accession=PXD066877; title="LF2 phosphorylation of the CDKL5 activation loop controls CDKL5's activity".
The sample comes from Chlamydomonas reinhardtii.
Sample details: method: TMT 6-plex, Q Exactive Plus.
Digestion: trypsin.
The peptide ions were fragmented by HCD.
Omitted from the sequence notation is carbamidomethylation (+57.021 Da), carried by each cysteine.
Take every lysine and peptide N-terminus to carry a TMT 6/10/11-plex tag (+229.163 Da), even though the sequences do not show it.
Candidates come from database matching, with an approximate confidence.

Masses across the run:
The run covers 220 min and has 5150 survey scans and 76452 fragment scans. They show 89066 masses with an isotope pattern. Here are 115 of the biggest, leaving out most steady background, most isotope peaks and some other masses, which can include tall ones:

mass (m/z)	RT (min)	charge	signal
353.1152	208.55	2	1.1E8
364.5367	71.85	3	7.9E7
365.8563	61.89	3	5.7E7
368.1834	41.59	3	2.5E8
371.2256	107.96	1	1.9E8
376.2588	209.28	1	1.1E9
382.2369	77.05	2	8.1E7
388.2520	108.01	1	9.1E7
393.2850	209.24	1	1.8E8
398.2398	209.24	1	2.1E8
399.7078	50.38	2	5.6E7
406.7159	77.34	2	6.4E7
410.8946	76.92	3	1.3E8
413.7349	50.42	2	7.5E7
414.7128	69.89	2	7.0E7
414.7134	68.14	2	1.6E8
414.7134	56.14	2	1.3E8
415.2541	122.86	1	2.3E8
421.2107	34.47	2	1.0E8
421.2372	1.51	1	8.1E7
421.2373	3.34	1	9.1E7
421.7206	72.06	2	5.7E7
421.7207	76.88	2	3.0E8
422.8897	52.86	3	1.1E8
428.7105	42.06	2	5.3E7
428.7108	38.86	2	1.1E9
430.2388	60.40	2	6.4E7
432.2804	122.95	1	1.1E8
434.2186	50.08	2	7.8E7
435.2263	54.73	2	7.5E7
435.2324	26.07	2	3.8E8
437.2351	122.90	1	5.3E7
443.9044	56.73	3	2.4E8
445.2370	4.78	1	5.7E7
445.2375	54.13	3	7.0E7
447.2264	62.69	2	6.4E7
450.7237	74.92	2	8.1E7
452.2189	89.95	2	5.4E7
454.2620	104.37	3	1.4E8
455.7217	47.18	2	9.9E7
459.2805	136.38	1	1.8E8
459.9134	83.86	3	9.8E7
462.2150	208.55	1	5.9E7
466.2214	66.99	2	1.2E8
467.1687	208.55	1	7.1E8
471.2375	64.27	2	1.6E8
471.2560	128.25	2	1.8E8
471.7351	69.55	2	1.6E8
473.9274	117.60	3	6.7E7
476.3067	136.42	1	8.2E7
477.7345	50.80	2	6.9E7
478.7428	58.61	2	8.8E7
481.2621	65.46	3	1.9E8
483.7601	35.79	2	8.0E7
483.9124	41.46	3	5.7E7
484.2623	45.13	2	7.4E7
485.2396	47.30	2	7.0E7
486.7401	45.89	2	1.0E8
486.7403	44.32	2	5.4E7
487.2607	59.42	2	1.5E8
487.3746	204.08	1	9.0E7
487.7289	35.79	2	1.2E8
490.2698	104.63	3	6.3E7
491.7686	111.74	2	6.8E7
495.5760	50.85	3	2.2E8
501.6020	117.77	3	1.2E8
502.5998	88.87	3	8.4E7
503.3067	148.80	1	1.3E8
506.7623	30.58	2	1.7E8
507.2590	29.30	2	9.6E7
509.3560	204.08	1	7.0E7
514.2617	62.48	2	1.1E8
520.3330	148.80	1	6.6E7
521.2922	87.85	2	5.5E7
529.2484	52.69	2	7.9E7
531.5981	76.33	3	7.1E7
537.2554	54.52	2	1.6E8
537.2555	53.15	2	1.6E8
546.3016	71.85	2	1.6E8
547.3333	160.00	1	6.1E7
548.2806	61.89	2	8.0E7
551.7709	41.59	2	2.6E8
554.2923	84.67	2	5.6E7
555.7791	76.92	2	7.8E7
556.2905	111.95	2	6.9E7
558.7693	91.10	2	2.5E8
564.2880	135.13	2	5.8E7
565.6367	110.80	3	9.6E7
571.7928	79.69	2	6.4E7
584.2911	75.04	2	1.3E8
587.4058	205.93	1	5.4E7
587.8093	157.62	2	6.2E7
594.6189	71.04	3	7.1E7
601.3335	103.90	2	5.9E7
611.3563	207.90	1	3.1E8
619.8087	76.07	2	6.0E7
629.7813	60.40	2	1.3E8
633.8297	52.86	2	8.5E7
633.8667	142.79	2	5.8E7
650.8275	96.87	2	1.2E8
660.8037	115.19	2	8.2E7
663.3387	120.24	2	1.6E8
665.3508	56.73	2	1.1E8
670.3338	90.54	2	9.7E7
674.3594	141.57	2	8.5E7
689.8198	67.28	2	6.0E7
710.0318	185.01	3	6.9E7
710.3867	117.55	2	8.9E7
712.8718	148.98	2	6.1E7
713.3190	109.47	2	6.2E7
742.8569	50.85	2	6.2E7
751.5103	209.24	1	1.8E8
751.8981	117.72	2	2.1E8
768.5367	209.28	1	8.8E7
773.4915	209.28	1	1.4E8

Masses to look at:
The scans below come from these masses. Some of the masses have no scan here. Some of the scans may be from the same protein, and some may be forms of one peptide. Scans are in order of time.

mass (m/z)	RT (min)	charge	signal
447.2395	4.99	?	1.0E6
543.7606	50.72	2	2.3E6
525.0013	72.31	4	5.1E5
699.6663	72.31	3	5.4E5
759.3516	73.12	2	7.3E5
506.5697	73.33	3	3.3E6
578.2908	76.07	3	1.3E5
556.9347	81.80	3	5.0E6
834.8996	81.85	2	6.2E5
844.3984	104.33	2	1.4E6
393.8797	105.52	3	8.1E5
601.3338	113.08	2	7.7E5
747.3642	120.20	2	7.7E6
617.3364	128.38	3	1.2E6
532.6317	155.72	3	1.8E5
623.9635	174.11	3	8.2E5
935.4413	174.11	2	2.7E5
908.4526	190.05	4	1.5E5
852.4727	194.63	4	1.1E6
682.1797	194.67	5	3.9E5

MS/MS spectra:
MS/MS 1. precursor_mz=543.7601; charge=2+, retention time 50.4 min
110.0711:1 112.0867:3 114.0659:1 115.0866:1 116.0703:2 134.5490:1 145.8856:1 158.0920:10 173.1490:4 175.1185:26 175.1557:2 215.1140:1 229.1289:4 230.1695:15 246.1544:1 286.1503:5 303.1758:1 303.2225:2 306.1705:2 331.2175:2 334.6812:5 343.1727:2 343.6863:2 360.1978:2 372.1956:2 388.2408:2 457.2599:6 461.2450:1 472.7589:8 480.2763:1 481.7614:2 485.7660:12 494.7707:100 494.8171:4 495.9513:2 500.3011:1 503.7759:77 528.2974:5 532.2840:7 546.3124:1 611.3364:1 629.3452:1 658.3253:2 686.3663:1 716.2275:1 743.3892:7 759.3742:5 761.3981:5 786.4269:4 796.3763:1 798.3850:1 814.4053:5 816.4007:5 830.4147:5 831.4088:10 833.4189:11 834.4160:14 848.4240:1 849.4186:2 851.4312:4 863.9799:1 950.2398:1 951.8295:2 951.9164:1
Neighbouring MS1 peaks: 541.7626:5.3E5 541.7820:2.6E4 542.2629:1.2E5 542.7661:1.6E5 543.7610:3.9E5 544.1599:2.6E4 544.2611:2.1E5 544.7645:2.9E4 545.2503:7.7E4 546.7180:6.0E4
Interpretation: TGS(+79.97)ATGGAR
Posterior probability: 0.98
From: Uncharacterized protein (CHLRE_01g046250v5, A0A2K3E7S9)
Explained peaks: y1 +R (175.1185), y2 +A (246.1544), y3 +G (303.1758), y4 +G (360.1978), y5 +T (461.2450), y6 +A (532.2840), b1 +T (331.2175), b2 +G (388.2408), y1-NH3 (158.0920), y2-NH3 (229.1289), y3-NH3 (286.1503), y4-NH3 (343.1727), y8-H3PO4 (658.3253), b3-H3PO4 (457.2599), b4-H3PO4 (528.2974), b5-H3PO4 (629.3452), b6-H3PO4 (686.3663), b7-H3PO4 (743.3892), a1 (303.2225), prec-H3PO4++ (494.7707), Imm-R-NH3 (112.0867), cleaved tag (230.1695)

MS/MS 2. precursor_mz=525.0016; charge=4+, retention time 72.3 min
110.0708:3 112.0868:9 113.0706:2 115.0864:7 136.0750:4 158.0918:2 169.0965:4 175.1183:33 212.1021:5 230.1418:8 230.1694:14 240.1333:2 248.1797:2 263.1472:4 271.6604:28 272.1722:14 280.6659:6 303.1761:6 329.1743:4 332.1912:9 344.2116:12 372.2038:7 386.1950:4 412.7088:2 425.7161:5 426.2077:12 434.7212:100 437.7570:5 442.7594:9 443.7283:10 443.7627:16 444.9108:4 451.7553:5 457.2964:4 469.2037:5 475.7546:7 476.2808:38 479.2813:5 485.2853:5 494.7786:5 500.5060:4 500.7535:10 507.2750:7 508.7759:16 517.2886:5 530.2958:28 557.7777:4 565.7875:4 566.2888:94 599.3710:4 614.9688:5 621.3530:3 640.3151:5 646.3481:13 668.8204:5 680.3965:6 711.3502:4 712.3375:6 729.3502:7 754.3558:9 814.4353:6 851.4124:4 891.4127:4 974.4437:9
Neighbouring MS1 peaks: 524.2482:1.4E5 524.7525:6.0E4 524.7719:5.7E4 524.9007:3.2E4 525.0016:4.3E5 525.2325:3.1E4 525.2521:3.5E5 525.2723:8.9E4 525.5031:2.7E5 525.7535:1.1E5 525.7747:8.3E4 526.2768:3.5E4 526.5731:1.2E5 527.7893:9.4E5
Interpretation: NYRPAANDPNDT(+79.97)RQR
Posterior probability: 0.99
From: Cilia- and flagella-associated protein 91 (CHLRE_07g330700v5, A0A2K3DJU2)
Explained peaks: y1 +R (175.1183), y2 +Q (303.1761), y3++ +R (230.1418), b1 +N (344.2116), b2 +Y (507.2750), b3++ +R (332.1912), b6++ +PAA (451.7553), b7++ +N (508.7759), b8++ +D (566.2888), b11++ +PND (729.3502), y1-NH3 (158.0918), y4-H3PO4++ (271.6604), y5-H3PO4++ (329.1743), y6-H3PO4++ (386.1950), y7-H3PO4++ (434.7212), y12-H3PO4++ (668.8204), b3-NH3 (646.3481), b4-NH3++ (372.2038), b5-NH3 (814.4353), b8-NH3++ (557.7777), a2 (479.2813), prec-H3PO4++++ (500.5060), internal PA (169.0965), internal PN (212.1021), internal PAA (240.1333), internal PAAND (469.2037), Imm-R-NH3 (112.0868), Imm-Y (136.0750), cleaved tag (230.1694), prec-H3PO4++++ 13C (500.7535)

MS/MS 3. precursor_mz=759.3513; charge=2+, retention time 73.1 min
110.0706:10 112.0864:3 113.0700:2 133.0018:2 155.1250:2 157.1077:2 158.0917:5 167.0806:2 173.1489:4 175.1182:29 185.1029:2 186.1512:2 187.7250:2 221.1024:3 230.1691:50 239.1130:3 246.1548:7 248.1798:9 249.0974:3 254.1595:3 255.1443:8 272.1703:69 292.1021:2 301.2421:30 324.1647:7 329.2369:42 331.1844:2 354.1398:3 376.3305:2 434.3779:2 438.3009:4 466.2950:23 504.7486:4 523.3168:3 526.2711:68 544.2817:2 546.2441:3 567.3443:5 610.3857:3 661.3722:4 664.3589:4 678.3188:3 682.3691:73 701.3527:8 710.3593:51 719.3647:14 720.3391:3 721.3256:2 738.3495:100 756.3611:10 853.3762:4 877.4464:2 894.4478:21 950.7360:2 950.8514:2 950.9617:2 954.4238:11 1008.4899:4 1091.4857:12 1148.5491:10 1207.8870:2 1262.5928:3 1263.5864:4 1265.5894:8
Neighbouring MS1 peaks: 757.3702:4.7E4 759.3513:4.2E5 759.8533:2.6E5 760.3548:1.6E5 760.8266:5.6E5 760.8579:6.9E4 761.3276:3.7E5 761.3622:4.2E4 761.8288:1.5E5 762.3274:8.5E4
Interpretation: VHTDPDGGAS(+79.97)PR
Posterior probability: 0.99
From: Uncharacterized protein (CHLRE_01g046250v5, A0A2K3E7S9)
Explained peaks: y1 +R (175.1182), y2 +P (272.1703), b1 +V (329.2369), b2 +H (466.2950), b3 +T (567.3443), b4 +D (682.3691), b6 +PD (894.4478), b8 +GG (1008.4899), b8++ (504.7486), y1-H2O (157.1077), y1-NH3 (158.0917), y2-H2O (254.1595), y2-NH3 (255.1443), y6-H3PO4 (526.2711), y8-H3PO4 (738.3495), y9-H3PO4 (853.3762), y10-H3PO4 (954.4238), y11-H3PO4 (1091.4857), y11-H3PO4++ (546.2441), b4-H2O (664.3589), b10-H3PO4 (1148.5491), a1 (301.2421), a2 (438.3009), prec-H3PO4++ (710.3593), internal HT-H2O (221.1024), internal HT (239.1130), internal HTD (354.1398), Imm-H (110.0706), Imm-R-NH3 (112.0864), cleaved tag (230.1691)

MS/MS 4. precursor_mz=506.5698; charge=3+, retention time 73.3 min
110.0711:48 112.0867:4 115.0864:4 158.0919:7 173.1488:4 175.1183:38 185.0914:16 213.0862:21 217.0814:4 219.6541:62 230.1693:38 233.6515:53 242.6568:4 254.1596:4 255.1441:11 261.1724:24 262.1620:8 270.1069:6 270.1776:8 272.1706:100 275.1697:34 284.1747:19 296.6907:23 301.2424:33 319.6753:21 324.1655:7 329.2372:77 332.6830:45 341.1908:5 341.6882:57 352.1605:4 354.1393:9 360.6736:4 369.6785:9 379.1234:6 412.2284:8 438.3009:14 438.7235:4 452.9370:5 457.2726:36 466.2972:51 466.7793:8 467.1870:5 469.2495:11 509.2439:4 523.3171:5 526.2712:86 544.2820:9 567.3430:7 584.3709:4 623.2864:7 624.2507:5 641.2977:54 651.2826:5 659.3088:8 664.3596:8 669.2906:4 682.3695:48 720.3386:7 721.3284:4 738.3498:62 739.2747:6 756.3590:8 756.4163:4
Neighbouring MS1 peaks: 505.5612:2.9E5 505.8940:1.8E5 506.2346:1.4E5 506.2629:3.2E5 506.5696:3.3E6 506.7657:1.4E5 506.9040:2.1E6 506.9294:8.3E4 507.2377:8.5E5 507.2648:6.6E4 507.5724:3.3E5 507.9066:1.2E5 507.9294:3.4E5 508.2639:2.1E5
The same neutral mass as scan 3, in a different charge state and at about the same time. Recurring here: scan 3's b1, b2, b3, b4, y1 and y2.
Interpretation: VHTDPDGGAS(+79.97)PR
Posterior probability: 0.99
From: Uncharacterized protein (CHLRE_01g046250v5, A0A2K3E7S9)
Explained peaks: y1 +R (175.1183), y2 +P (272.1706), y6 (624.2507), y7 +D (739.2747), b1 +V (329.2372), b2 +H (466.2972), b2++ (233.6515), b3 +T (567.3430), b3++ (284.1747), b4 +D (682.3695), b4++ (341.6882), y1-NH3 (158.0919), y2-H2O (254.1596), y2-NH3 (255.1441), y3-H3PO4 (341.1908), y4-H3PO4 (412.2284), y5-H3PO4 (469.2495), y6-H3PO4 (526.2712), y7-H3PO4 (641.2977), y8-H3PO4 (738.3498), y8-H3PO4++ (369.6785), b3-H2O++ (275.1697), b4-H2O (664.3596), b4-H2O++ (332.6830), b6-H2O++ (438.7235), a1 (301.2424), a2 (438.3009), internal DP-CO (185.0914), internal DP (213.0862), internal TD (217.0814), internal PDG (270.1069), internal HTD (354.1393), Imm-H (110.0711), Imm-R-NH3 (112.0867), cleaved tag (230.1693)

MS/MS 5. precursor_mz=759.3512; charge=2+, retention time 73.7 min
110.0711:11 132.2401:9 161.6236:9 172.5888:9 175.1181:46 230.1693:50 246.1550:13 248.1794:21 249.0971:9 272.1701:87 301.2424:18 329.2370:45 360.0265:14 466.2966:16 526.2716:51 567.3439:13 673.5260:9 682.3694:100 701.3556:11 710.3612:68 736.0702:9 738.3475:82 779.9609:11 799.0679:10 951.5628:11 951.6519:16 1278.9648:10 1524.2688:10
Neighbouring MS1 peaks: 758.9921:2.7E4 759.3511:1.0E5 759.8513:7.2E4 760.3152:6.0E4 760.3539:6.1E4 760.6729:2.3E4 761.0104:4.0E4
Same precursor as scan 3. The peaks in common include scan 3's b1, b2, b3, b4, y1 and y2.
Interpretation: VHTDPDGGAS(+79.97)PR
Posterior probability: 0.99
From: Uncharacterized protein (CHLRE_01g046250v5, A0A2K3E7S9)
Explained peaks: y1 +R (175.1181), y2 +P (272.1701), b1 +V (329.2370), b2 +H (466.2966), b3 +T (567.3439), b4 +D (682.3694), y6-H3PO4 (526.2716), y8-H3PO4 (738.3475), a1 (301.2424), prec-H3PO4++ (710.3612), Imm-H (110.0711), cleaved tag (230.1693)

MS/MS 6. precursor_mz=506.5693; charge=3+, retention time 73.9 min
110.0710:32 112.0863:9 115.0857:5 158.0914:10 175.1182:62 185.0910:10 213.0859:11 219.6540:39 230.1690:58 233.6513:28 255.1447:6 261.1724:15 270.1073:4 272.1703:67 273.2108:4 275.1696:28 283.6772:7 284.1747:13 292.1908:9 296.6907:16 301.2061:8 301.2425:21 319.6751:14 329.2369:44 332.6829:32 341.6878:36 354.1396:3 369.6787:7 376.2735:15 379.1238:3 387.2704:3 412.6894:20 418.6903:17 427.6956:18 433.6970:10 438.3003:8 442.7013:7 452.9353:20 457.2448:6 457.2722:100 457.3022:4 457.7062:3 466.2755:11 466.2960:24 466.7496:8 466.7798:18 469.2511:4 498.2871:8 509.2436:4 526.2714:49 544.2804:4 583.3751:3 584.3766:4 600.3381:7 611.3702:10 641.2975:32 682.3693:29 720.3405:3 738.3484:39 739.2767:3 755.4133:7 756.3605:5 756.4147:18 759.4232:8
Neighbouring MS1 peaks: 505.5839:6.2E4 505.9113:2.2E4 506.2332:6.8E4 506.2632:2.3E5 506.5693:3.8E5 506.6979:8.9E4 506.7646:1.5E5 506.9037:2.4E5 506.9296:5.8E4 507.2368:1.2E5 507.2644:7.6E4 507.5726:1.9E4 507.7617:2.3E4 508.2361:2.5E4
The same precursor as scan 4. The peaks in common include scan 4's b2, b2++, b3++, b4, b4++, y1, y2 and y7.
Interpretation: VHTDPDGGAS(+79.97)PR
Posterior probability: 0.99
From: Uncharacterized protein (CHLRE_01g046250v5, A0A2K3E7S9)
Explained peaks: y1 +R (175.1182), y2 +P (272.1703), y7 (739.2767), b1 +V (329.2369), b2 +H (466.2960), b2++ (233.6513), b3++ +T (284.1747), b4 +D (682.3693), b4++ (341.6878), y1-NH3 (158.0914), y2-NH3 (255.1447), y5-H3PO4 (469.2511), y6-H3PO4 (526.2714), y7-H3PO4 (641.2975), y8-H3PO4 (738.3484), y8-H3PO4++ (369.6787), b3-H2O++ (275.1696), b4-H2O++ (332.6829), a1 (301.2425), a2 (438.3003), internal DP-CO (185.0910), internal DP (213.0859), internal PDG (270.1073), internal HTD (354.1396), Imm-H (110.0710), Imm-R-NH3 (112.0863), cleaved tag (230.1690)

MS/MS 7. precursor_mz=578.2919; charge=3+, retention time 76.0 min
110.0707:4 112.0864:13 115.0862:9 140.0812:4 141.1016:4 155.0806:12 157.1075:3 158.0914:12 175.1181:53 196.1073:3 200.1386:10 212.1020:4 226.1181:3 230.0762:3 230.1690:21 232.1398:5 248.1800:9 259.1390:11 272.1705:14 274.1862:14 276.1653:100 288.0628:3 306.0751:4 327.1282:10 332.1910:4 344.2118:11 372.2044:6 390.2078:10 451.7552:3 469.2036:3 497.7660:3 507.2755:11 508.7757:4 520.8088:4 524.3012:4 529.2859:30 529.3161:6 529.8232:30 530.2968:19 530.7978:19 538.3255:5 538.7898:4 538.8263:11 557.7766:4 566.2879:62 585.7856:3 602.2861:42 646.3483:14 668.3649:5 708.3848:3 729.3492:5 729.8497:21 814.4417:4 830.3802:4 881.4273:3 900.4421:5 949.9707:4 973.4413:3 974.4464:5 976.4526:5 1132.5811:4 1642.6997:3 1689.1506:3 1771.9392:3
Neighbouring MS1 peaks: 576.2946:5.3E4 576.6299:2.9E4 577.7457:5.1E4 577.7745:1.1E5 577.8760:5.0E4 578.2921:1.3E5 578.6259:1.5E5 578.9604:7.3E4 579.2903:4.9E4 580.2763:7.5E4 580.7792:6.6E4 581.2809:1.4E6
Against scan 2, the neutral mass is about 364.12 Da lighter. Shared peaks include that scan's b1, b2, b3++, b6++, b7++, b8++, b11++ and y1.
Interpretation: NYRPAANDPNDTR
Posterior probability: 0.99
From: Cilia- and flagella-associated protein 91 (CHLRE_07g330700v5, A0A2K3DJU2)
Explained peaks: y1 +R (175.1181), y2 +T (276.1653), y5 +PND (602.2861), b1 +N (344.2118), b2 +Y (507.2755), b3++ +R (332.1910), b6++ +PAA (451.7552), b7++ +N (508.7757), b8++ +D (566.2879), b11++ +PND (729.3492), y1-H2O (157.1075), y1-NH3 (158.0914), y2-NH3 (259.1390), b3-NH3 (646.3483), b4-NH3++ (372.2044), b5-NH3 (814.4417), b8-NH3++ (557.7766), internal PN (212.1020), internal ND (230.0762), internal NDP (327.1282), internal PAAND (469.2036), Imm-R-NH3 (112.0864), cleaved tag (230.1690)

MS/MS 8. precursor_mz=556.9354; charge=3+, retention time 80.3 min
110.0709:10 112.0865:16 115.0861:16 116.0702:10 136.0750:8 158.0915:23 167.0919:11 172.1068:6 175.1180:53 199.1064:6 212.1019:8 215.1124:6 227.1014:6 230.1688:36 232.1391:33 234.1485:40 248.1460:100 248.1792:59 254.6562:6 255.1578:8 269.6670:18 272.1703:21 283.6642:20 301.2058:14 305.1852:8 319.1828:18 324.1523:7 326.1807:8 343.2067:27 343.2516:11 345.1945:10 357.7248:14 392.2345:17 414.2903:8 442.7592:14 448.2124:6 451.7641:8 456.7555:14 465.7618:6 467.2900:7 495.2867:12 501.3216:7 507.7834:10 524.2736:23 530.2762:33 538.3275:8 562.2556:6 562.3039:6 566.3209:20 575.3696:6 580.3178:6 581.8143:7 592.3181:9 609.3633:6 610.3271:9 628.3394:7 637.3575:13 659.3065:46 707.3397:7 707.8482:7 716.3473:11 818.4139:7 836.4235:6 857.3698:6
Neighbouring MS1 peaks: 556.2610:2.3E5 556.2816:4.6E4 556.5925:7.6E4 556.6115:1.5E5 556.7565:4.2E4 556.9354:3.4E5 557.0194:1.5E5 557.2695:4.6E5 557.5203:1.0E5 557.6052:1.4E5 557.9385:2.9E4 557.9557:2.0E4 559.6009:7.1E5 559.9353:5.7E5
Interpretation: LASGRS(+79.97)EPNSEGR
Posterior probability: 0.99
From: Cilia- and flagella-associated protein 91 (CHLRE_07g330700v5, A0A2K3DJU2)
Explained peaks: y1 +R (175.1180), y2 +G (232.1391), y4 +SE (448.2124), y5 +N (562.2556), y6 +P (659.3065), b1 +L (343.2516), b2 +A (414.2903), b3 +S (501.3216), b5++ +GR (357.7248), y1-NH3 (158.0915), y2-NH3 (215.1124), y8-H3PO4 (857.3698), b6-H3PO4++ (392.2345), b7-H3PO4++ (456.7555), b9-H3PO4++ (562.3039), prec-H3PO4+++ (524.2736), Imm-R-NH3 (112.0865), cleaved tag (230.1688)

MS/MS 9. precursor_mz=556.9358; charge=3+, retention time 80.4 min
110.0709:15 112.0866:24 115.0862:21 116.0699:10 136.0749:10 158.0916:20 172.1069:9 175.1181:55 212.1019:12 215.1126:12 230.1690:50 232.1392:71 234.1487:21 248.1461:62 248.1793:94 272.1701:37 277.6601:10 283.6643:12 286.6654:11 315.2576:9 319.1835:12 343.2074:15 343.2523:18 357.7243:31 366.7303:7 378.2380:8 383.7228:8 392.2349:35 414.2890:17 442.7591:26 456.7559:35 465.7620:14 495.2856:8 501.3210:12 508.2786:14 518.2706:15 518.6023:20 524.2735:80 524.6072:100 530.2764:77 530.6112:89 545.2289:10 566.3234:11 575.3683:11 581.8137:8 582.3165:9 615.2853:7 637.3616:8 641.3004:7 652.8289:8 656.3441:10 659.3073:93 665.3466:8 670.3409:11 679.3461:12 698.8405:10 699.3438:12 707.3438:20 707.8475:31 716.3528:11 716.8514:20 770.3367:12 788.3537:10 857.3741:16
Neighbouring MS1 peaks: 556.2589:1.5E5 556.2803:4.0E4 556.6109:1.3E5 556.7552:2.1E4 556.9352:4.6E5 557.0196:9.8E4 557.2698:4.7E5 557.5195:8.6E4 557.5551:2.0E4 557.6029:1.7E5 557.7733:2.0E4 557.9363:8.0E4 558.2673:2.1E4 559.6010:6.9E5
Same precursor as scan 8 and at about the same time. The peaks in common include that scan's b1, b2, b3, b5++, y1, y2 and y6.
Interpretation: LASGRS(+79.97)EPNSEGR
Posterior probability: 0.99
From: Cilia- and flagella-associated protein 91 (CHLRE_07g330700v5, A0A2K3DJU2)
Explained peaks: y1 +R (175.1181), y2 +G (232.1392), y6 (659.3073), y7 +E (788.3537), b1 +L (343.2523), b2 +A (414.2890), b3 +S (501.3210), b5++ +GR (357.7243), y1-NH3 (158.0916), y2-NH3 (215.1126), y5-NH3 (545.2289), y6-H2O (641.3004), y7-H2O (770.3367), y8-H3PO4 (857.3741), b6-H3PO4++ (392.2349), b7-H3PO4++ (456.7559), b11-H3PO4++ (670.3409), a1 (315.2576), prec-H3PO4+++ (524.2735), Imm-R-NH3 (112.0866), cleaved tag (230.1690), prec-H3PO4+++ 13C (524.6072)

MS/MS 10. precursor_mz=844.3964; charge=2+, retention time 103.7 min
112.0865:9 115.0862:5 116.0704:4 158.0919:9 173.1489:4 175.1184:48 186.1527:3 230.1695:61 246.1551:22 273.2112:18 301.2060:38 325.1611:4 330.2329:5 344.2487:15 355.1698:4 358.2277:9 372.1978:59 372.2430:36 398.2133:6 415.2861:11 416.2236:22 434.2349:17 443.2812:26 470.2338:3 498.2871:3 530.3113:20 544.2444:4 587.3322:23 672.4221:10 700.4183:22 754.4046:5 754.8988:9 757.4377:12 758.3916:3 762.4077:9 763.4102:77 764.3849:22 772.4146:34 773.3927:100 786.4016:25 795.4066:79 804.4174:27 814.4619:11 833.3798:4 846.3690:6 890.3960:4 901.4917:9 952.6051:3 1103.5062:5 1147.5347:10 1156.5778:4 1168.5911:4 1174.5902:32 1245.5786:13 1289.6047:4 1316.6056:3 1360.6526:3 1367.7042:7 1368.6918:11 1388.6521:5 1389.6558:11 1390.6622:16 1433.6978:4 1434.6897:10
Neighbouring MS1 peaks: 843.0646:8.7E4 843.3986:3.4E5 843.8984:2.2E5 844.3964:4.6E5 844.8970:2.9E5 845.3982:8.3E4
Interpretation: AAASGLGGST(+79.97)GDTSAR
Posterior probability: 0.50
Not ruled out: AAASGLGGSTGDT(+79.97)SAR (confidence 0.30); AAASGLGGSTGDTS(+79.97)AR (confidence 0.15)
Too few site-determining ions to place the modification firmly.
From: Uncharacterized protein (CHLRE_01g046250v5, A0A2K3E7S9)
Explained peaks, assuming the first: y1 +R (175.1184), y2 +A (246.1551), y4 +TS (434.2349), b1 +A (301.2060), b2 +A (372.2430), b3 +A (443.2812), b4 +S (530.3113), b5 +G (587.3322), b6 +L (700.4183), b7 +G (757.4377), b8 +G (814.4619), b9 +S (901.4917), y1-NH3 (158.0919), y4-H2O (416.2236), y9-H3PO4 (833.3798), y10-H3PO4 (890.3960), y13-H3PO4 (1147.5347), y15-H3PO4 (1289.6047), b12-H3PO4 (1156.5778), a1 (273.2112), a2 (344.2487), a3 (415.2861), a6 (672.4221), prec-H3PO4++ (795.4066), Imm-R-NH3 (112.0865), cleaved tag (230.1695)

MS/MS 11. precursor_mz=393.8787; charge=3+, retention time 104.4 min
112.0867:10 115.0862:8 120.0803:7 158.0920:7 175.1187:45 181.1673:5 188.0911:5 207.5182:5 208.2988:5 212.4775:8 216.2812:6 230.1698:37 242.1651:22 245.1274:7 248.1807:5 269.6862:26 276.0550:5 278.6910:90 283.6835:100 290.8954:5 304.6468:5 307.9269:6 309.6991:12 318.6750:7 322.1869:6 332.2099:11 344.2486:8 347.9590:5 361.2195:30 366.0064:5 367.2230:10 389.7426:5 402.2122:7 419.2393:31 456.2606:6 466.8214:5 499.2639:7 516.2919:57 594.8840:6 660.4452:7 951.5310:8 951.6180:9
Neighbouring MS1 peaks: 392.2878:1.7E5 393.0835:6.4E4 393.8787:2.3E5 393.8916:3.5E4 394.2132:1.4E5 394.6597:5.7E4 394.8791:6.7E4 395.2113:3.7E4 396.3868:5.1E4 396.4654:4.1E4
Interpretation: unknown

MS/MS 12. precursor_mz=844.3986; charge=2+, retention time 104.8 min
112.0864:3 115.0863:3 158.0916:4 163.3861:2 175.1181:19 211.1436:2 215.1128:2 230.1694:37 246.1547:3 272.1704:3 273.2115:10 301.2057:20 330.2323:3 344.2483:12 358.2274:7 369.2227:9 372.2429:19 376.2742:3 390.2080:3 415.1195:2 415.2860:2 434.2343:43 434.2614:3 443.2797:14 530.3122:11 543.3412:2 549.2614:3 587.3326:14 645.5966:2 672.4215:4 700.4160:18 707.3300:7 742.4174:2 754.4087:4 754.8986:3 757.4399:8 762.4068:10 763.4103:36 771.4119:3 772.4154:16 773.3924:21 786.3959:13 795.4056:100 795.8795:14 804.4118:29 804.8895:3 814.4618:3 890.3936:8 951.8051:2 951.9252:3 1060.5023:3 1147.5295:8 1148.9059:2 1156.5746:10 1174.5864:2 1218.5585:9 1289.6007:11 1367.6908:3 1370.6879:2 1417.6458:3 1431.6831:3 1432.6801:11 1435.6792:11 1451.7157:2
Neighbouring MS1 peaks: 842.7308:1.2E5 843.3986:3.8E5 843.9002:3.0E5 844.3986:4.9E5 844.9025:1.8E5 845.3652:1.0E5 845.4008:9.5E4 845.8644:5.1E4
Interpretation: AAASGLGGS(+79.97)TGDTSAR
Posterior probability: 0.98
From: Uncharacterized protein (CHLRE_01g046250v5, A0A2K3E7S9)
Explained peaks: y1 +R (175.1181), y2 +A (246.1547), y4 +TS (434.2343), y5 +D (549.2614), y7 +TG (707.3300), b1 +A (301.2057), b2 +A (372.2429), b3 +A (443.2797), b4 +S (530.3122), b5 +G (587.3326), b6 +L (700.4160), b7 +G (757.4399), b8 +G (814.4618), y1-NH3 (158.0916), y10-H3PO4 (890.3936), y12-H3PO4 (1060.5023), y13-H3PO4 (1147.5295), y14-H3PO4 (1218.5585), y15-H3PO4 (1289.6007), b12-H3PO4 (1156.5746), a1 (273.2115), a2 (344.2483), a3 (415.2860), a6 (672.4215), prec-H3PO4++ (795.4056), Imm-R-NH3 (112.0864), cleaved tag (230.1694)

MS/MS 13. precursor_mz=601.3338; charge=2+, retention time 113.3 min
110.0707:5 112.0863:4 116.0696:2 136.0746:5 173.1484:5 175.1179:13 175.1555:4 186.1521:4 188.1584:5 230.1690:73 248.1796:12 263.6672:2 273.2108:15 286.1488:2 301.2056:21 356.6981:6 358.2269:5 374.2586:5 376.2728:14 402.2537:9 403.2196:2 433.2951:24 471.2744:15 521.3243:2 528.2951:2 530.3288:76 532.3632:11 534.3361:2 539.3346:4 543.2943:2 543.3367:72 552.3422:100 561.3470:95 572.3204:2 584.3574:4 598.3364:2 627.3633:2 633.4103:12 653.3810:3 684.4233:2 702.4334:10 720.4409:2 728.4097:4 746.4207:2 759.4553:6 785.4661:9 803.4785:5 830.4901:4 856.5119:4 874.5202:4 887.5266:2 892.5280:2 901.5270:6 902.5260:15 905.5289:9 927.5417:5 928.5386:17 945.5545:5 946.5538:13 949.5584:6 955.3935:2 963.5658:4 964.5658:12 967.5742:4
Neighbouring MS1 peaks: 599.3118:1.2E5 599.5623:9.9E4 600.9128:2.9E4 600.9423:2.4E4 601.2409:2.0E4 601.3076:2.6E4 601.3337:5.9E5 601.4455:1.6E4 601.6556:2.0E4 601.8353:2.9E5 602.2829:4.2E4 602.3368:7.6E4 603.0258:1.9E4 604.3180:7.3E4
Interpretation: ATS(+79.97)TVGK
Posterior probability: 0.95
From: Cilia- and flagella-associated protein 91 (CHLRE_07g330700v5, A0A2K3DJU2)
Explained peaks: y1 +K (376.2728), y2 +G (433.2951), y3 +V (532.3632), y4 +T (633.4103), b1 +A (301.2056), b2 +T (402.2537), y5-H3PO4 (702.4334), y6-H3PO4 (803.4785), b3-H3PO4 (471.2744), b4-H3PO4 (572.3204), b6-H3PO4 (728.4097), a1 (273.2108), a2 (374.2586), prec-H3PO4++ (552.3422), cleaved tag (230.1690)

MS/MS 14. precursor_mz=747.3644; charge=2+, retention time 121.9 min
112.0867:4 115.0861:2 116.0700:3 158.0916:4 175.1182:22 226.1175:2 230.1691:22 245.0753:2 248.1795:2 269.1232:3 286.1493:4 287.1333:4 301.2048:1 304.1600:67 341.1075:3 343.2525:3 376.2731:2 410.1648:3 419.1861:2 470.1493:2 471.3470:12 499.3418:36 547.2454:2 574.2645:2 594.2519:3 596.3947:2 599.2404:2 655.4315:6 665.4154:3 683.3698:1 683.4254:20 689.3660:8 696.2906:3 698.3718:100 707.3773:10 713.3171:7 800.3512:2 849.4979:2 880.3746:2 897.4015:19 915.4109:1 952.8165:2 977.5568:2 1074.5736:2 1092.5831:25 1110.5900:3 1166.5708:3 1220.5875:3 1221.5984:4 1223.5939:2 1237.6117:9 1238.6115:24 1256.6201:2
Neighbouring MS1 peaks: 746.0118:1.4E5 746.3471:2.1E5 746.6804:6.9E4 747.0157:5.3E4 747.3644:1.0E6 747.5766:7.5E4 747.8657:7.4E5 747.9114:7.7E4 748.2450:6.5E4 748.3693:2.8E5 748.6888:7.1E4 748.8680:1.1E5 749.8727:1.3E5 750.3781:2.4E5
Interpretation: unidentified

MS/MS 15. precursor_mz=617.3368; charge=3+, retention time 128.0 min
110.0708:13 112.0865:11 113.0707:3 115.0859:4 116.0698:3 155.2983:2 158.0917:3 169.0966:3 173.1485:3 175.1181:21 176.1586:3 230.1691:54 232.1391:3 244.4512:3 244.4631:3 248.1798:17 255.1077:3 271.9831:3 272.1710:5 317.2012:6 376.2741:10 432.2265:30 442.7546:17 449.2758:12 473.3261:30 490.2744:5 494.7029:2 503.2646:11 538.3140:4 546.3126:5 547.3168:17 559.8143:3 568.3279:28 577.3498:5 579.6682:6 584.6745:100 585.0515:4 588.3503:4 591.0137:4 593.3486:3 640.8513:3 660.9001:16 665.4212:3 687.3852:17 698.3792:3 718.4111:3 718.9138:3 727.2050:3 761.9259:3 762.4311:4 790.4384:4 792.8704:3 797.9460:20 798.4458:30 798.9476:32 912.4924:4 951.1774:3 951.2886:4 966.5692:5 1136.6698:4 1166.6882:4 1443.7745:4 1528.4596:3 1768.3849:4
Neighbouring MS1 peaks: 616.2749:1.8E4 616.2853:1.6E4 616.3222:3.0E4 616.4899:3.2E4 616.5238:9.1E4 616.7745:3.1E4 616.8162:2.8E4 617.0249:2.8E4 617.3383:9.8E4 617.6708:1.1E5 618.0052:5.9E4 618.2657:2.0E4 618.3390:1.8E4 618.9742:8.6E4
Interpretation: SDALAVS(+79.97)GPNRPK
Posterior probability: 0.99
From: Cilia- and flagella-associated protein 91 (CHLRE_07g330700v5, A0A2K3DJU2)
Explained peaks: y1 +K (376.2741), y2 +P (473.3261), y6++ (449.2758), b1 +S (317.2012), b2 +D (432.2265), b3 +A (503.2646), b5 +LA (687.3852), y7-H3PO4 (966.5692), y9-H3PO4 (1136.6698), y11-H3PO4++ (660.9001), y12-H3PO4++ (718.4111), b8-H3PO4 (912.4924), prec-H3PO4+++ (584.6745), Imm-R-NH3 (112.0865), cleaved tag (230.1691), y12-H3PO4++ 13C (718.9138)

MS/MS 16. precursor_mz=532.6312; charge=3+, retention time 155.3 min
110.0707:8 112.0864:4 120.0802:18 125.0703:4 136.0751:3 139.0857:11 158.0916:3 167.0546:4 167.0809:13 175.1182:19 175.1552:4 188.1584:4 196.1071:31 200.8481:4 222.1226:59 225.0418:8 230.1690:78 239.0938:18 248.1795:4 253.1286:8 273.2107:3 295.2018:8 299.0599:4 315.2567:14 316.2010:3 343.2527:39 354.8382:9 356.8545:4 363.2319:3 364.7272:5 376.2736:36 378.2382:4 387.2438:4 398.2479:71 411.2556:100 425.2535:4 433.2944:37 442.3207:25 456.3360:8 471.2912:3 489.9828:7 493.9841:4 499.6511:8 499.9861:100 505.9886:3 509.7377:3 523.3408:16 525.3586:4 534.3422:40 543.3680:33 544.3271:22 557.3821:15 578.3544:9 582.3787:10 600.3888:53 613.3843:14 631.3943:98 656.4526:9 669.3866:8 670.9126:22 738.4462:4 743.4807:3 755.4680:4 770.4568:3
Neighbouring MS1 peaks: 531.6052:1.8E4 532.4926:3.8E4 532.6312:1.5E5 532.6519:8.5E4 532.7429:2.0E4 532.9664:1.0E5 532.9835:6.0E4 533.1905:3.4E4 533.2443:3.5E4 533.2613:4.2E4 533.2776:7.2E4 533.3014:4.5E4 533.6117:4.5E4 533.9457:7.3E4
Interpretation: IVTGTS(+79.97)PPTGK
Posterior probability: 0.90
Not ruled out: IVTGT(+79.97)SPPTGK (confidence 0.10)
Too few site-determining ions to place the modification firmly.
From: F-box domain-containing protein (CHLRE_10g452150v5, A0A2K3DB92)
Explained peaks, assuming the first: y1 +K (376.2736), y2 +G (433.2944), y3 +T (534.3422), y4 +P (631.3943), y4++ (316.2010), y5++ +P (364.7272), b1 +I (343.2527), b2 +V (442.3207), b3 +T (543.3680), b4 +G (600.3888), y4-H2O (613.3843), b3-H2O (525.3586), b4-H2O (582.3787), b6-H3PO4 (770.4568), a1 (315.2567), cleaved tag (230.1690)

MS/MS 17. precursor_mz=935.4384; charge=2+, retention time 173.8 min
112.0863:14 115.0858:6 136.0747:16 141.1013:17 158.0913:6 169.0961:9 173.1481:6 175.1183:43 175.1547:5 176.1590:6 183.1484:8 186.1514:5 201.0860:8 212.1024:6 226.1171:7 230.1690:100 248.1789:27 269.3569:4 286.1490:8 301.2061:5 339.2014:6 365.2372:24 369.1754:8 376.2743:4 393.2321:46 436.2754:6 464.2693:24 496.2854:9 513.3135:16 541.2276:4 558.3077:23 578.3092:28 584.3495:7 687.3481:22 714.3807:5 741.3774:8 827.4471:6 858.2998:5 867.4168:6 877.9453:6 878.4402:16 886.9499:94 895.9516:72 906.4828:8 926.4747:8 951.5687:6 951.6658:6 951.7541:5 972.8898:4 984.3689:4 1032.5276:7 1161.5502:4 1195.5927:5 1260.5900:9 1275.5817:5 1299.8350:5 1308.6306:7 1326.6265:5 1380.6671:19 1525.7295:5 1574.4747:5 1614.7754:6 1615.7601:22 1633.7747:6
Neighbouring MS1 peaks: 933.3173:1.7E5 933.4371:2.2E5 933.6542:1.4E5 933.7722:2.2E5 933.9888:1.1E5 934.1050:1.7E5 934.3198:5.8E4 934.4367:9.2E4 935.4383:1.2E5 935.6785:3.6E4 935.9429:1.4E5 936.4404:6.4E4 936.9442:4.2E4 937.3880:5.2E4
Interpretation: YANYGS(+79.97)GTYAPLQR
Posterior probability: 0.80
Not ruled out: YANYGSGT(+79.97)YAPLQR (confidence 0.15)
Too few site-determining ions to place the modification firmly.
From: Cilia- and flagella-associated protein 91 (CHLRE_07g330700v5, A0A2K3DJU2)
Explained peaks, assuming the first: y1 +R (175.1183), y4 +PLQ (513.3135), y5 +A (584.3495), b1 +Y (393.2321), b2 +A (464.2693), b3 +N (578.3092), b4 +Y (741.3774), y1-NH3 (158.0913), y2-NH3 (286.1490), y4-NH3 (496.2854), y12-H3PO4 (1308.6306), b6-H3PO4 (867.4168), a1 (365.2372), a2 (436.2754), internal PLQ (339.2014), Imm-R-NH3 (112.0863), Imm-Y (136.0747), cleaved tag (230.1690)

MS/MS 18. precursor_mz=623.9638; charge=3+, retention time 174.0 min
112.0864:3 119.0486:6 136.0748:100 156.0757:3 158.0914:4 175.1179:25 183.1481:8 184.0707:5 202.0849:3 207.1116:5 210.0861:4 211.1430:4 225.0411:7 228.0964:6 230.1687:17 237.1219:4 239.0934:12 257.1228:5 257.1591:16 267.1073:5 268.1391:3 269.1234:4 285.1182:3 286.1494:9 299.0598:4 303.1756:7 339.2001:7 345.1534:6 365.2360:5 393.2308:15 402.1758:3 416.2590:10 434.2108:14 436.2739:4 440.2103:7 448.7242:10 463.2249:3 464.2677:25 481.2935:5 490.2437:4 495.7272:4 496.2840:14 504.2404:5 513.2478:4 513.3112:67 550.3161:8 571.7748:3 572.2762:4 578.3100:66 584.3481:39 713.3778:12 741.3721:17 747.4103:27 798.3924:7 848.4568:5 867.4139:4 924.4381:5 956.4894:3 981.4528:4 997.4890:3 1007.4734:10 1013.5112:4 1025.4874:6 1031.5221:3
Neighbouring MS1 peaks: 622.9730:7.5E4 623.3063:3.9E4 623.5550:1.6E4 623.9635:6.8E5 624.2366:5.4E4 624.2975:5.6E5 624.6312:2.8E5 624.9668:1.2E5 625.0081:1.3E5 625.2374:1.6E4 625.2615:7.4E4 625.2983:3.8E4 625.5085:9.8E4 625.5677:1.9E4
Interpretation: YANYGS(+79.97)GTYAPLQR
Posterior probability: 0.99
From: Cilia- and flagella-associated protein 91 (CHLRE_07g330700v5, A0A2K3DJU2)
Explained peaks: y1 +R (175.1179), y2 +Q (303.1756), y3 +L (416.2590), y4 +P (513.3112), y4++ (257.1591), y5 +A (584.3481), y6 +Y (747.4103), y7 +T (848.4568), b1 +Y (393.2308), b2 +A (464.2677), b3 +N (578.3100), b4 +Y (741.3721), b5 +G (798.3924), y1-NH3 (158.0914), y2-NH3 (286.1494), y4-NH3 (496.2840), y10-H3PO4 (1031.5221), b6-H3PO4 (867.4139), b7-H3PO4 (924.4381), b8-H3PO4 (1025.4874), a1 (365.2360), a2 (436.2739), a3 (550.3161), a4 (713.3778), internal PL-CO (183.1481), internal PL (211.1430), internal PLQ (339.2001), Imm-R-NH3 (112.0864), Imm-Y (136.0748), cleaved tag (230.1687)

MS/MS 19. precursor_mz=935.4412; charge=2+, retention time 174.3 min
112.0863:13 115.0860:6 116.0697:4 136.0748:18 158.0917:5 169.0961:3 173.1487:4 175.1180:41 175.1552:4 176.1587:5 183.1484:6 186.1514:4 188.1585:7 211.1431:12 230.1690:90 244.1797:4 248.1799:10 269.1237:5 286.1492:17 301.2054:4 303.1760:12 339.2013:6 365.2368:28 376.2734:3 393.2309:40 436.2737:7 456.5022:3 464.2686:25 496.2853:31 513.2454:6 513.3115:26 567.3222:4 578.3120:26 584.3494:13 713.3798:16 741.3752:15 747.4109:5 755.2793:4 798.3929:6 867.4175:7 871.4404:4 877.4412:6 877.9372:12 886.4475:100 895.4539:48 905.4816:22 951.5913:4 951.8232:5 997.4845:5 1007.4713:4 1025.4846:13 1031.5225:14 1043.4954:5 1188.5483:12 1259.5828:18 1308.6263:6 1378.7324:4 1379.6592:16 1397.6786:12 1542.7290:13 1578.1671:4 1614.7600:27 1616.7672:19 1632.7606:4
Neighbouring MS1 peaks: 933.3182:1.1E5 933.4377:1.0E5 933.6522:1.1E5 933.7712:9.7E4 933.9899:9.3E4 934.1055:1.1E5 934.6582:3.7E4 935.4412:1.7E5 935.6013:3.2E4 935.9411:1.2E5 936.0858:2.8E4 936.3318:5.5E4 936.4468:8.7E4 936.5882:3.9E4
Same neutral mass as scan 18, in a different charge state and at about the same time. Recurring here: that scan's b3, b4, b5, y1, y2, y4, y5 and y6.
Interpretation: YANYGS(+79.97)GTYAPLQR
Posterior probability: 0.95
From: Cilia- and flagella-associated protein 91 (CHLRE_07g330700v5, A0A2K3DJU2)
Explained peaks: y1 +R (175.1180), y2 +Q (303.1760), y4 +PL (513.3115), y5 +A (584.3494), y6 +Y (747.4109), y8 +GT (905.4816), b1 +Y (393.2309), b2 +A (464.2686), b3 +N (578.3120), b4 +Y (741.3752), b5 +G (798.3929), y1-NH3 (158.0917), y2-NH3 (286.1492), y4-NH3 (496.2853), y5-NH3 (567.3222), y10-H3PO4 (1031.5225), y12-H3PO4 (1308.6263), y13-H3PO4 (1379.6592), b6-H3PO4 (867.4175), b8-H3PO4 (1025.4846), b9-H3PO4 (1188.5483), b10-H3PO4 (1259.5828), a1 (365.2368), a2 (436.2737), a4 (713.3798), prec-H3PO4++ (886.4475), internal AP (169.0961), internal PL-CO (183.1484), internal PL (211.1431), internal PLQ (339.2013), Imm-R-NH3 (112.0863), Imm-Y (136.0748), cleaved tag (230.1690)

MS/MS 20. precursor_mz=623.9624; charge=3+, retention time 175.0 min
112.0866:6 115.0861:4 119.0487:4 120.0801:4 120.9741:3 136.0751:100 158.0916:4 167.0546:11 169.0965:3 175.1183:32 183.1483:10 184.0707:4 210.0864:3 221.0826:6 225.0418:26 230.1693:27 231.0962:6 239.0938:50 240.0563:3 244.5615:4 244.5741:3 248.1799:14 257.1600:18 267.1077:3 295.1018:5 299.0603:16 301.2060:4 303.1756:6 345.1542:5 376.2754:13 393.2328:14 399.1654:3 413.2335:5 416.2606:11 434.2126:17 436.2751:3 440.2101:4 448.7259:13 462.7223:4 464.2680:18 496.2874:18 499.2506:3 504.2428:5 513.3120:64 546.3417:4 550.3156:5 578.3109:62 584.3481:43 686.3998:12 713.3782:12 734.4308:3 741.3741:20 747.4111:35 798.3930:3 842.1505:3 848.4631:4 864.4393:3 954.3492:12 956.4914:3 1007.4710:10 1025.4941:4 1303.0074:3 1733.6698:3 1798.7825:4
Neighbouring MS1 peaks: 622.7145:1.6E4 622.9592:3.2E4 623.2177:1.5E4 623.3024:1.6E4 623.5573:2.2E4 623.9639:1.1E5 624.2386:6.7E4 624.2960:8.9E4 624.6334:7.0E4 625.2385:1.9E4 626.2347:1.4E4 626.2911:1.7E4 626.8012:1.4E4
The same neutral mass as scan 19, in a different charge state. Recurring here: that scan's b3, b4, b5, y1, y2, y4, y5 and y6.
Interpretation: YANYGS(+79.97)GTYAPLQR
Posterior probability: 0.99
From: Cilia- and flagella-associated protein 91 (CHLRE_07g330700v5, A0A2K3DJU2)
Explained peaks: y1 +R (175.1183), y2 +Q (303.1756), y3 +L (416.2606), y4 +P (513.3120), y4++ (257.1600), y5 +A (584.3481), y6 +Y (747.4111), y7 +T (848.4631), b1 +Y (393.2328), b2 +A (464.2680), b3 +N (578.3109), b4 +Y (741.3741), b5 +G (798.3930), y1-NH3 (158.0916), y4-NH3 (496.2874), a2 (436.2751), a3 (550.3156), a4 (713.3782), internal AP (169.0965), Imm-R-NH3 (112.0866), Imm-Y (136.0751), cleaved tag (230.1693)

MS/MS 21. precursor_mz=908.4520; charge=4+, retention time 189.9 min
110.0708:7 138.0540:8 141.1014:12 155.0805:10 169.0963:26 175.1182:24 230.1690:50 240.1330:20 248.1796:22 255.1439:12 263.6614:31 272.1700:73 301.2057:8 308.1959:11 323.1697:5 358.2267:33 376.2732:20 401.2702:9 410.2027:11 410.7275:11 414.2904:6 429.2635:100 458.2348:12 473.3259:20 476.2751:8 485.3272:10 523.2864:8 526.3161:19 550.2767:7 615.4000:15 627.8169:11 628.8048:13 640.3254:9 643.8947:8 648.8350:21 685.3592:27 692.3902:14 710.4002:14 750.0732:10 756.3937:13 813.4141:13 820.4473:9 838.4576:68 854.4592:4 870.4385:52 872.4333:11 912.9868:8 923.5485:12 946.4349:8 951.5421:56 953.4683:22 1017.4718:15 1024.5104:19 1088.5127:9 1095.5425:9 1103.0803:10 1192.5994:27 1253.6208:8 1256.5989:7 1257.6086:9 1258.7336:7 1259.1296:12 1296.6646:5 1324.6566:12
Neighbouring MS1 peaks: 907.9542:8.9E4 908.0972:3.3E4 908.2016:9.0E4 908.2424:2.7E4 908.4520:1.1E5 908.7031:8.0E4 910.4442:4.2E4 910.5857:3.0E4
Interpretation: QAPPSQLPPLPS(+79.97)HQDLNATAPAAM(+15.99)GGAGGLGEPR selected as M+2
Posterior probability: 0.50
Not ruled out: QAPPSQLPPLPSHQDLNAT(+79.97)APAAM(+15.99)GGAGGLGEPR selected as M+2 (confidence 0.50)
Too few site-determining ions to place the modification firmly.
From: Cilia- and flagella-associated protein 91 (CHLRE_07g330700v5, A0A2K3DJU2)
Explained peaks, assuming the first: y1 +R (175.1182), y2 +P (272.1700), y4 +GE (458.2348), y7 +GGL (685.3592), y8 +A (756.3937), y9 +G (813.4141), y10 +G (870.4385), y11 +M(+15.99) (1017.4718), y12 +A (1088.5127), y14 +PA (1256.5989), y14++ (628.8048), b1 +Q (358.2267), b2 +A (429.2635), b3 +P (526.3161), b5 +PS (710.4002), b6 +Q (838.4576), b7 +L (951.5421), b10 +PPL (1258.7336), y2-NH3 (255.1439), y12-CH4SO (1024.5104), y13-CH4SO (1095.5425), y14-CH4SO (1192.5994), b5-H2O (692.3902), b6-H2O (820.4473), a2 (401.2702), a7 (923.5485), internal AP-CO (141.1014), internal AP (169.0963), internal APA (240.1330), internal LPP (308.1959), internal PPSQ (410.2027), internal PPSQL (523.2864), Imm-H (110.0708), cleaved tag (230.1690), y14 13C (1257.6086)

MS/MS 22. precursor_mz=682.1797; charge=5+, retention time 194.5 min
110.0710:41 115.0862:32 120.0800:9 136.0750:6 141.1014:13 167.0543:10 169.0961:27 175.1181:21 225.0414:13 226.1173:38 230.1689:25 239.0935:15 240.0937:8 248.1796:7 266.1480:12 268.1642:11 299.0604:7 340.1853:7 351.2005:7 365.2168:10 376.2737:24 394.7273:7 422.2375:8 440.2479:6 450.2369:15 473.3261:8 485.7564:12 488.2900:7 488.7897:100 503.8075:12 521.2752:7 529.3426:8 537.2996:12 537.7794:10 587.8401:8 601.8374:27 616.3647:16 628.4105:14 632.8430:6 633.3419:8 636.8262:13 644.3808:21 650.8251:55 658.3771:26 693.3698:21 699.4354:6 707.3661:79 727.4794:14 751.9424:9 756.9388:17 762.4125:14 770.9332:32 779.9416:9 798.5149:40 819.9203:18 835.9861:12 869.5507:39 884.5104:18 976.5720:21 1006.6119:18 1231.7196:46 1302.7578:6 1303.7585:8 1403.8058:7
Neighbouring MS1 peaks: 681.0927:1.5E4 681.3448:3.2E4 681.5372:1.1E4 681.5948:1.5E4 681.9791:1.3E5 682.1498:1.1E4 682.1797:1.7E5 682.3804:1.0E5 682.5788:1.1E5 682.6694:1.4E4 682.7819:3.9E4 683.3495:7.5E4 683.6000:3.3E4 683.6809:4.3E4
Interpretation: AIERPPT(+79.97)PELPQPPAVTAPQHAAVVLLQR selected as M+1
Posterior probability: 0.99
From: Cilia- and flagella-associated protein 91 (CHLRE_07g330700v5, A0A2K3DJU2)
Explained peaks: y1 +R (175.1181), y4 +LLQ (529.3426), y5 +V (628.4105), y6 +V (727.4794), y7 +A (798.5149), y8 +A (869.5507), y9 +H (1006.6119), y9++ (503.8075), y11 +PQ (1231.7196), y11++ (616.3647), y12 +A (1302.7578), y13 +T (1403.8058), y14++ +V (751.9424), y16++ +PA (835.9861), y17++ +P (884.5104), b4 (699.4354), b7++ +PPT(+79.97) (537.7794), b9++ +PE (650.8251), b10++ +L (707.3661), b12++ +PQ (819.9203), b7-H3PO4 (976.5720), b7-H3PO4++ (488.7897), b9-H3PO4++ (601.8374), b10-H3PO4++ (658.3771), b12-H3PO4++ (770.9332), internal PA-CO (141.1014), internal PA (169.0961), internal PQ (226.1173), internal PPA (266.1480), internal PAV (268.1642), internal PEL (340.1853), internal PPAV (365.2168), internal PAVTA (440.2479), internal PPAVTA (537.2996), Imm-H (110.0710), cleaved tag (230.1689), y12 13C (1303.7585)

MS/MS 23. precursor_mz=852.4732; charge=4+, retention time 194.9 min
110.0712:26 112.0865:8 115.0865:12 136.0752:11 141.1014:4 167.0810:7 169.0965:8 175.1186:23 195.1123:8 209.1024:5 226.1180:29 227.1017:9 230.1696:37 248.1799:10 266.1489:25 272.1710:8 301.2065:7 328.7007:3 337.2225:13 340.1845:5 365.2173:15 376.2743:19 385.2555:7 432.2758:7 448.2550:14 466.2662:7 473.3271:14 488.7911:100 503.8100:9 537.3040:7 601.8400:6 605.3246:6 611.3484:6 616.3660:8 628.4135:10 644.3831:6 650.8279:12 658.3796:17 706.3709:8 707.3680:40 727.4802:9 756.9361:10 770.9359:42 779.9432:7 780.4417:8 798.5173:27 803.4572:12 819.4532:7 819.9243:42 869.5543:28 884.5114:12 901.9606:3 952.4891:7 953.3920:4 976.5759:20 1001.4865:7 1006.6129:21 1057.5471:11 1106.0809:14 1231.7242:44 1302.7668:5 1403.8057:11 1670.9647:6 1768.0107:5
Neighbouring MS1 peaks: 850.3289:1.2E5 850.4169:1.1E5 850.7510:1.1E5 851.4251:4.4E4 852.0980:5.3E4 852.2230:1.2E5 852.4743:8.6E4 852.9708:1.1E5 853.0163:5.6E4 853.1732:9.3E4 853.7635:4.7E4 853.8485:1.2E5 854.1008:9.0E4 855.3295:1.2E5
Interpretation: AIERPPT(+79.97)PELPQPPAVTAPQHAAVVLLQR selected as M+1
Posterior probability: 0.99
From: Cilia- and flagella-associated protein 91 (CHLRE_07g330700v5, A0A2K3DJU2)
Explained peaks: y1 +R (175.1186), y5 (628.4135), y6 +V (727.4802), y7 +A (798.5173), y8 +A (869.5543), y9 +H (1006.6129), y9++ (503.8100), y11 +PQ (1231.7242), y11++ (616.3660), y12 +A (1302.7668), y13 +T (1403.8057), y16 +PAV (1670.9647), y17 +P (1768.0107), y17++ (884.5114), b1 +A (301.2065), b9++ (650.8279), b10++ +L (707.3680), b12++ +PQ (819.9243), b15++ +PPA (952.4891), b7-H3PO4 (976.5759), b7-H3PO4++ (488.7911), b9-H3PO4++ (601.8400), b10-H3PO4++ (658.3796), b12-H3PO4++ (770.9359), internal PA-CO (141.1014), internal PA (169.0965), internal PP (195.1123), internal HA (209.1024), internal PQ (226.1180), internal PE (227.1017), internal PPA (266.1489), internal PEL (340.1845), internal PPAV (365.2173), internal PPAVT (466.2662), internal PPAVTA (537.3040), Imm-H (110.0712), Imm-R-NH3 (112.0865), cleaved tag (230.1696)

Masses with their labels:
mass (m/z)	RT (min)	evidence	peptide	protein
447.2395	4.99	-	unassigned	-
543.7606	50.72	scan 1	TGS(+79.97)ATGGAR	Uncharacterized protein (A0A2K3E7S9)
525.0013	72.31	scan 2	NYRPAANDPNDT(+79.97)RQR	Cilia- and flagella-associated protein 91 (A0A2K3DJU2)
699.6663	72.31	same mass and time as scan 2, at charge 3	NYRPAANDPNDT(+79.97)RQR	Cilia- and flagella-associated protein 91 (A0A2K3DJU2)
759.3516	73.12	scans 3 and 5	VHTDPDGGAS(+79.97)PR	Uncharacterized protein (A0A2K3E7S9)
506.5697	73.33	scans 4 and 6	VHTDPDGGAS(+79.97)PR	Uncharacterized protein (A0A2K3E7S9)
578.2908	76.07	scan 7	NYRPAANDPNDTR	Cilia- and flagella-associated protein 91 (A0A2K3DJU2)
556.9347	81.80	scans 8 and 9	LASGRS(+79.97)EPNSEGR	Cilia- and flagella-associated protein 91 (A0A2K3DJU2)
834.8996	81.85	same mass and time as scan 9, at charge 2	LASGRS(+79.97)EPNSEGR	Cilia- and flagella-associated protein 91 (A0A2K3DJU2)
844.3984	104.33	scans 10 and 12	AAASGLGGS(+79.97)TGDTSAR	Uncharacterized protein (A0A2K3E7S9)
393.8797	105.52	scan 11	unassigned	-
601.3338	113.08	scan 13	ATS(+79.97)TVGK	Cilia- and flagella-associated protein 91 (A0A2K3DJU2)
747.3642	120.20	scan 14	unassigned	-
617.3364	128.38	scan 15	SDALAVS(+79.97)GPNRPK	Cilia- and flagella-associated protein 91 (A0A2K3DJU2)
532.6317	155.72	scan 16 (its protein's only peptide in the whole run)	IVTGTS(+79.97)PPTGK (site uncertain)	F-box domain-containing protein (A0A2K3DB92) (rests on one peptide)
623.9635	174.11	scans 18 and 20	YANYGS(+79.97)GTYAPLQR	Cilia- and flagella-associated protein 91 (A0A2K3DJU2)
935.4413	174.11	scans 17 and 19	YANYGS(+79.97)GTYAPLQR	Cilia- and flagella-associated protein 91 (A0A2K3DJU2)
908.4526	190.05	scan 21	QAPPSQLPPLPS(+79.97)HQDLNATAPAAM(+15.99)GGAGGLGEPR selected as M+2 (site uncertain)	Cilia- and flagella-associated protein 91 (A0A2K3DJU2)
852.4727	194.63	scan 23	AIERPPT(+79.97)PELPQPPAVTAPQHAAVVLLQR selected as M+1	Cilia- and flagella-associated protein 91 (A0A2K3DJU2)
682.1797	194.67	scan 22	AIERPPT(+79.97)PELPQPPAVTAPQHAAVVLLQR selected as M+1	Cilia- and flagella-associated protein 91 (A0A2K3DJU2)

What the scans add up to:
- Scans 1, 3, 4, 5, 6, 10 and 12: 3 peptides of Uncharacterized protein (CHLRE_01g046250v5, A0A2K3E7S9). These scans cover residues 147-162, 254-265 and 305-313 of its 618 residues.
- Scans 2, 7, 8, 9, 13, 15, 17, 18, 19, 20, 21, 22 and 23: 8 peptides of Cilia- and flagella-associated protein 91 (CHLRE_07g330700v5, A0A2K3DJU2). These scans cover residues 72-99, 115-148, 345-358, 466-472, 523-551 and 915-927 of its 1298 residues.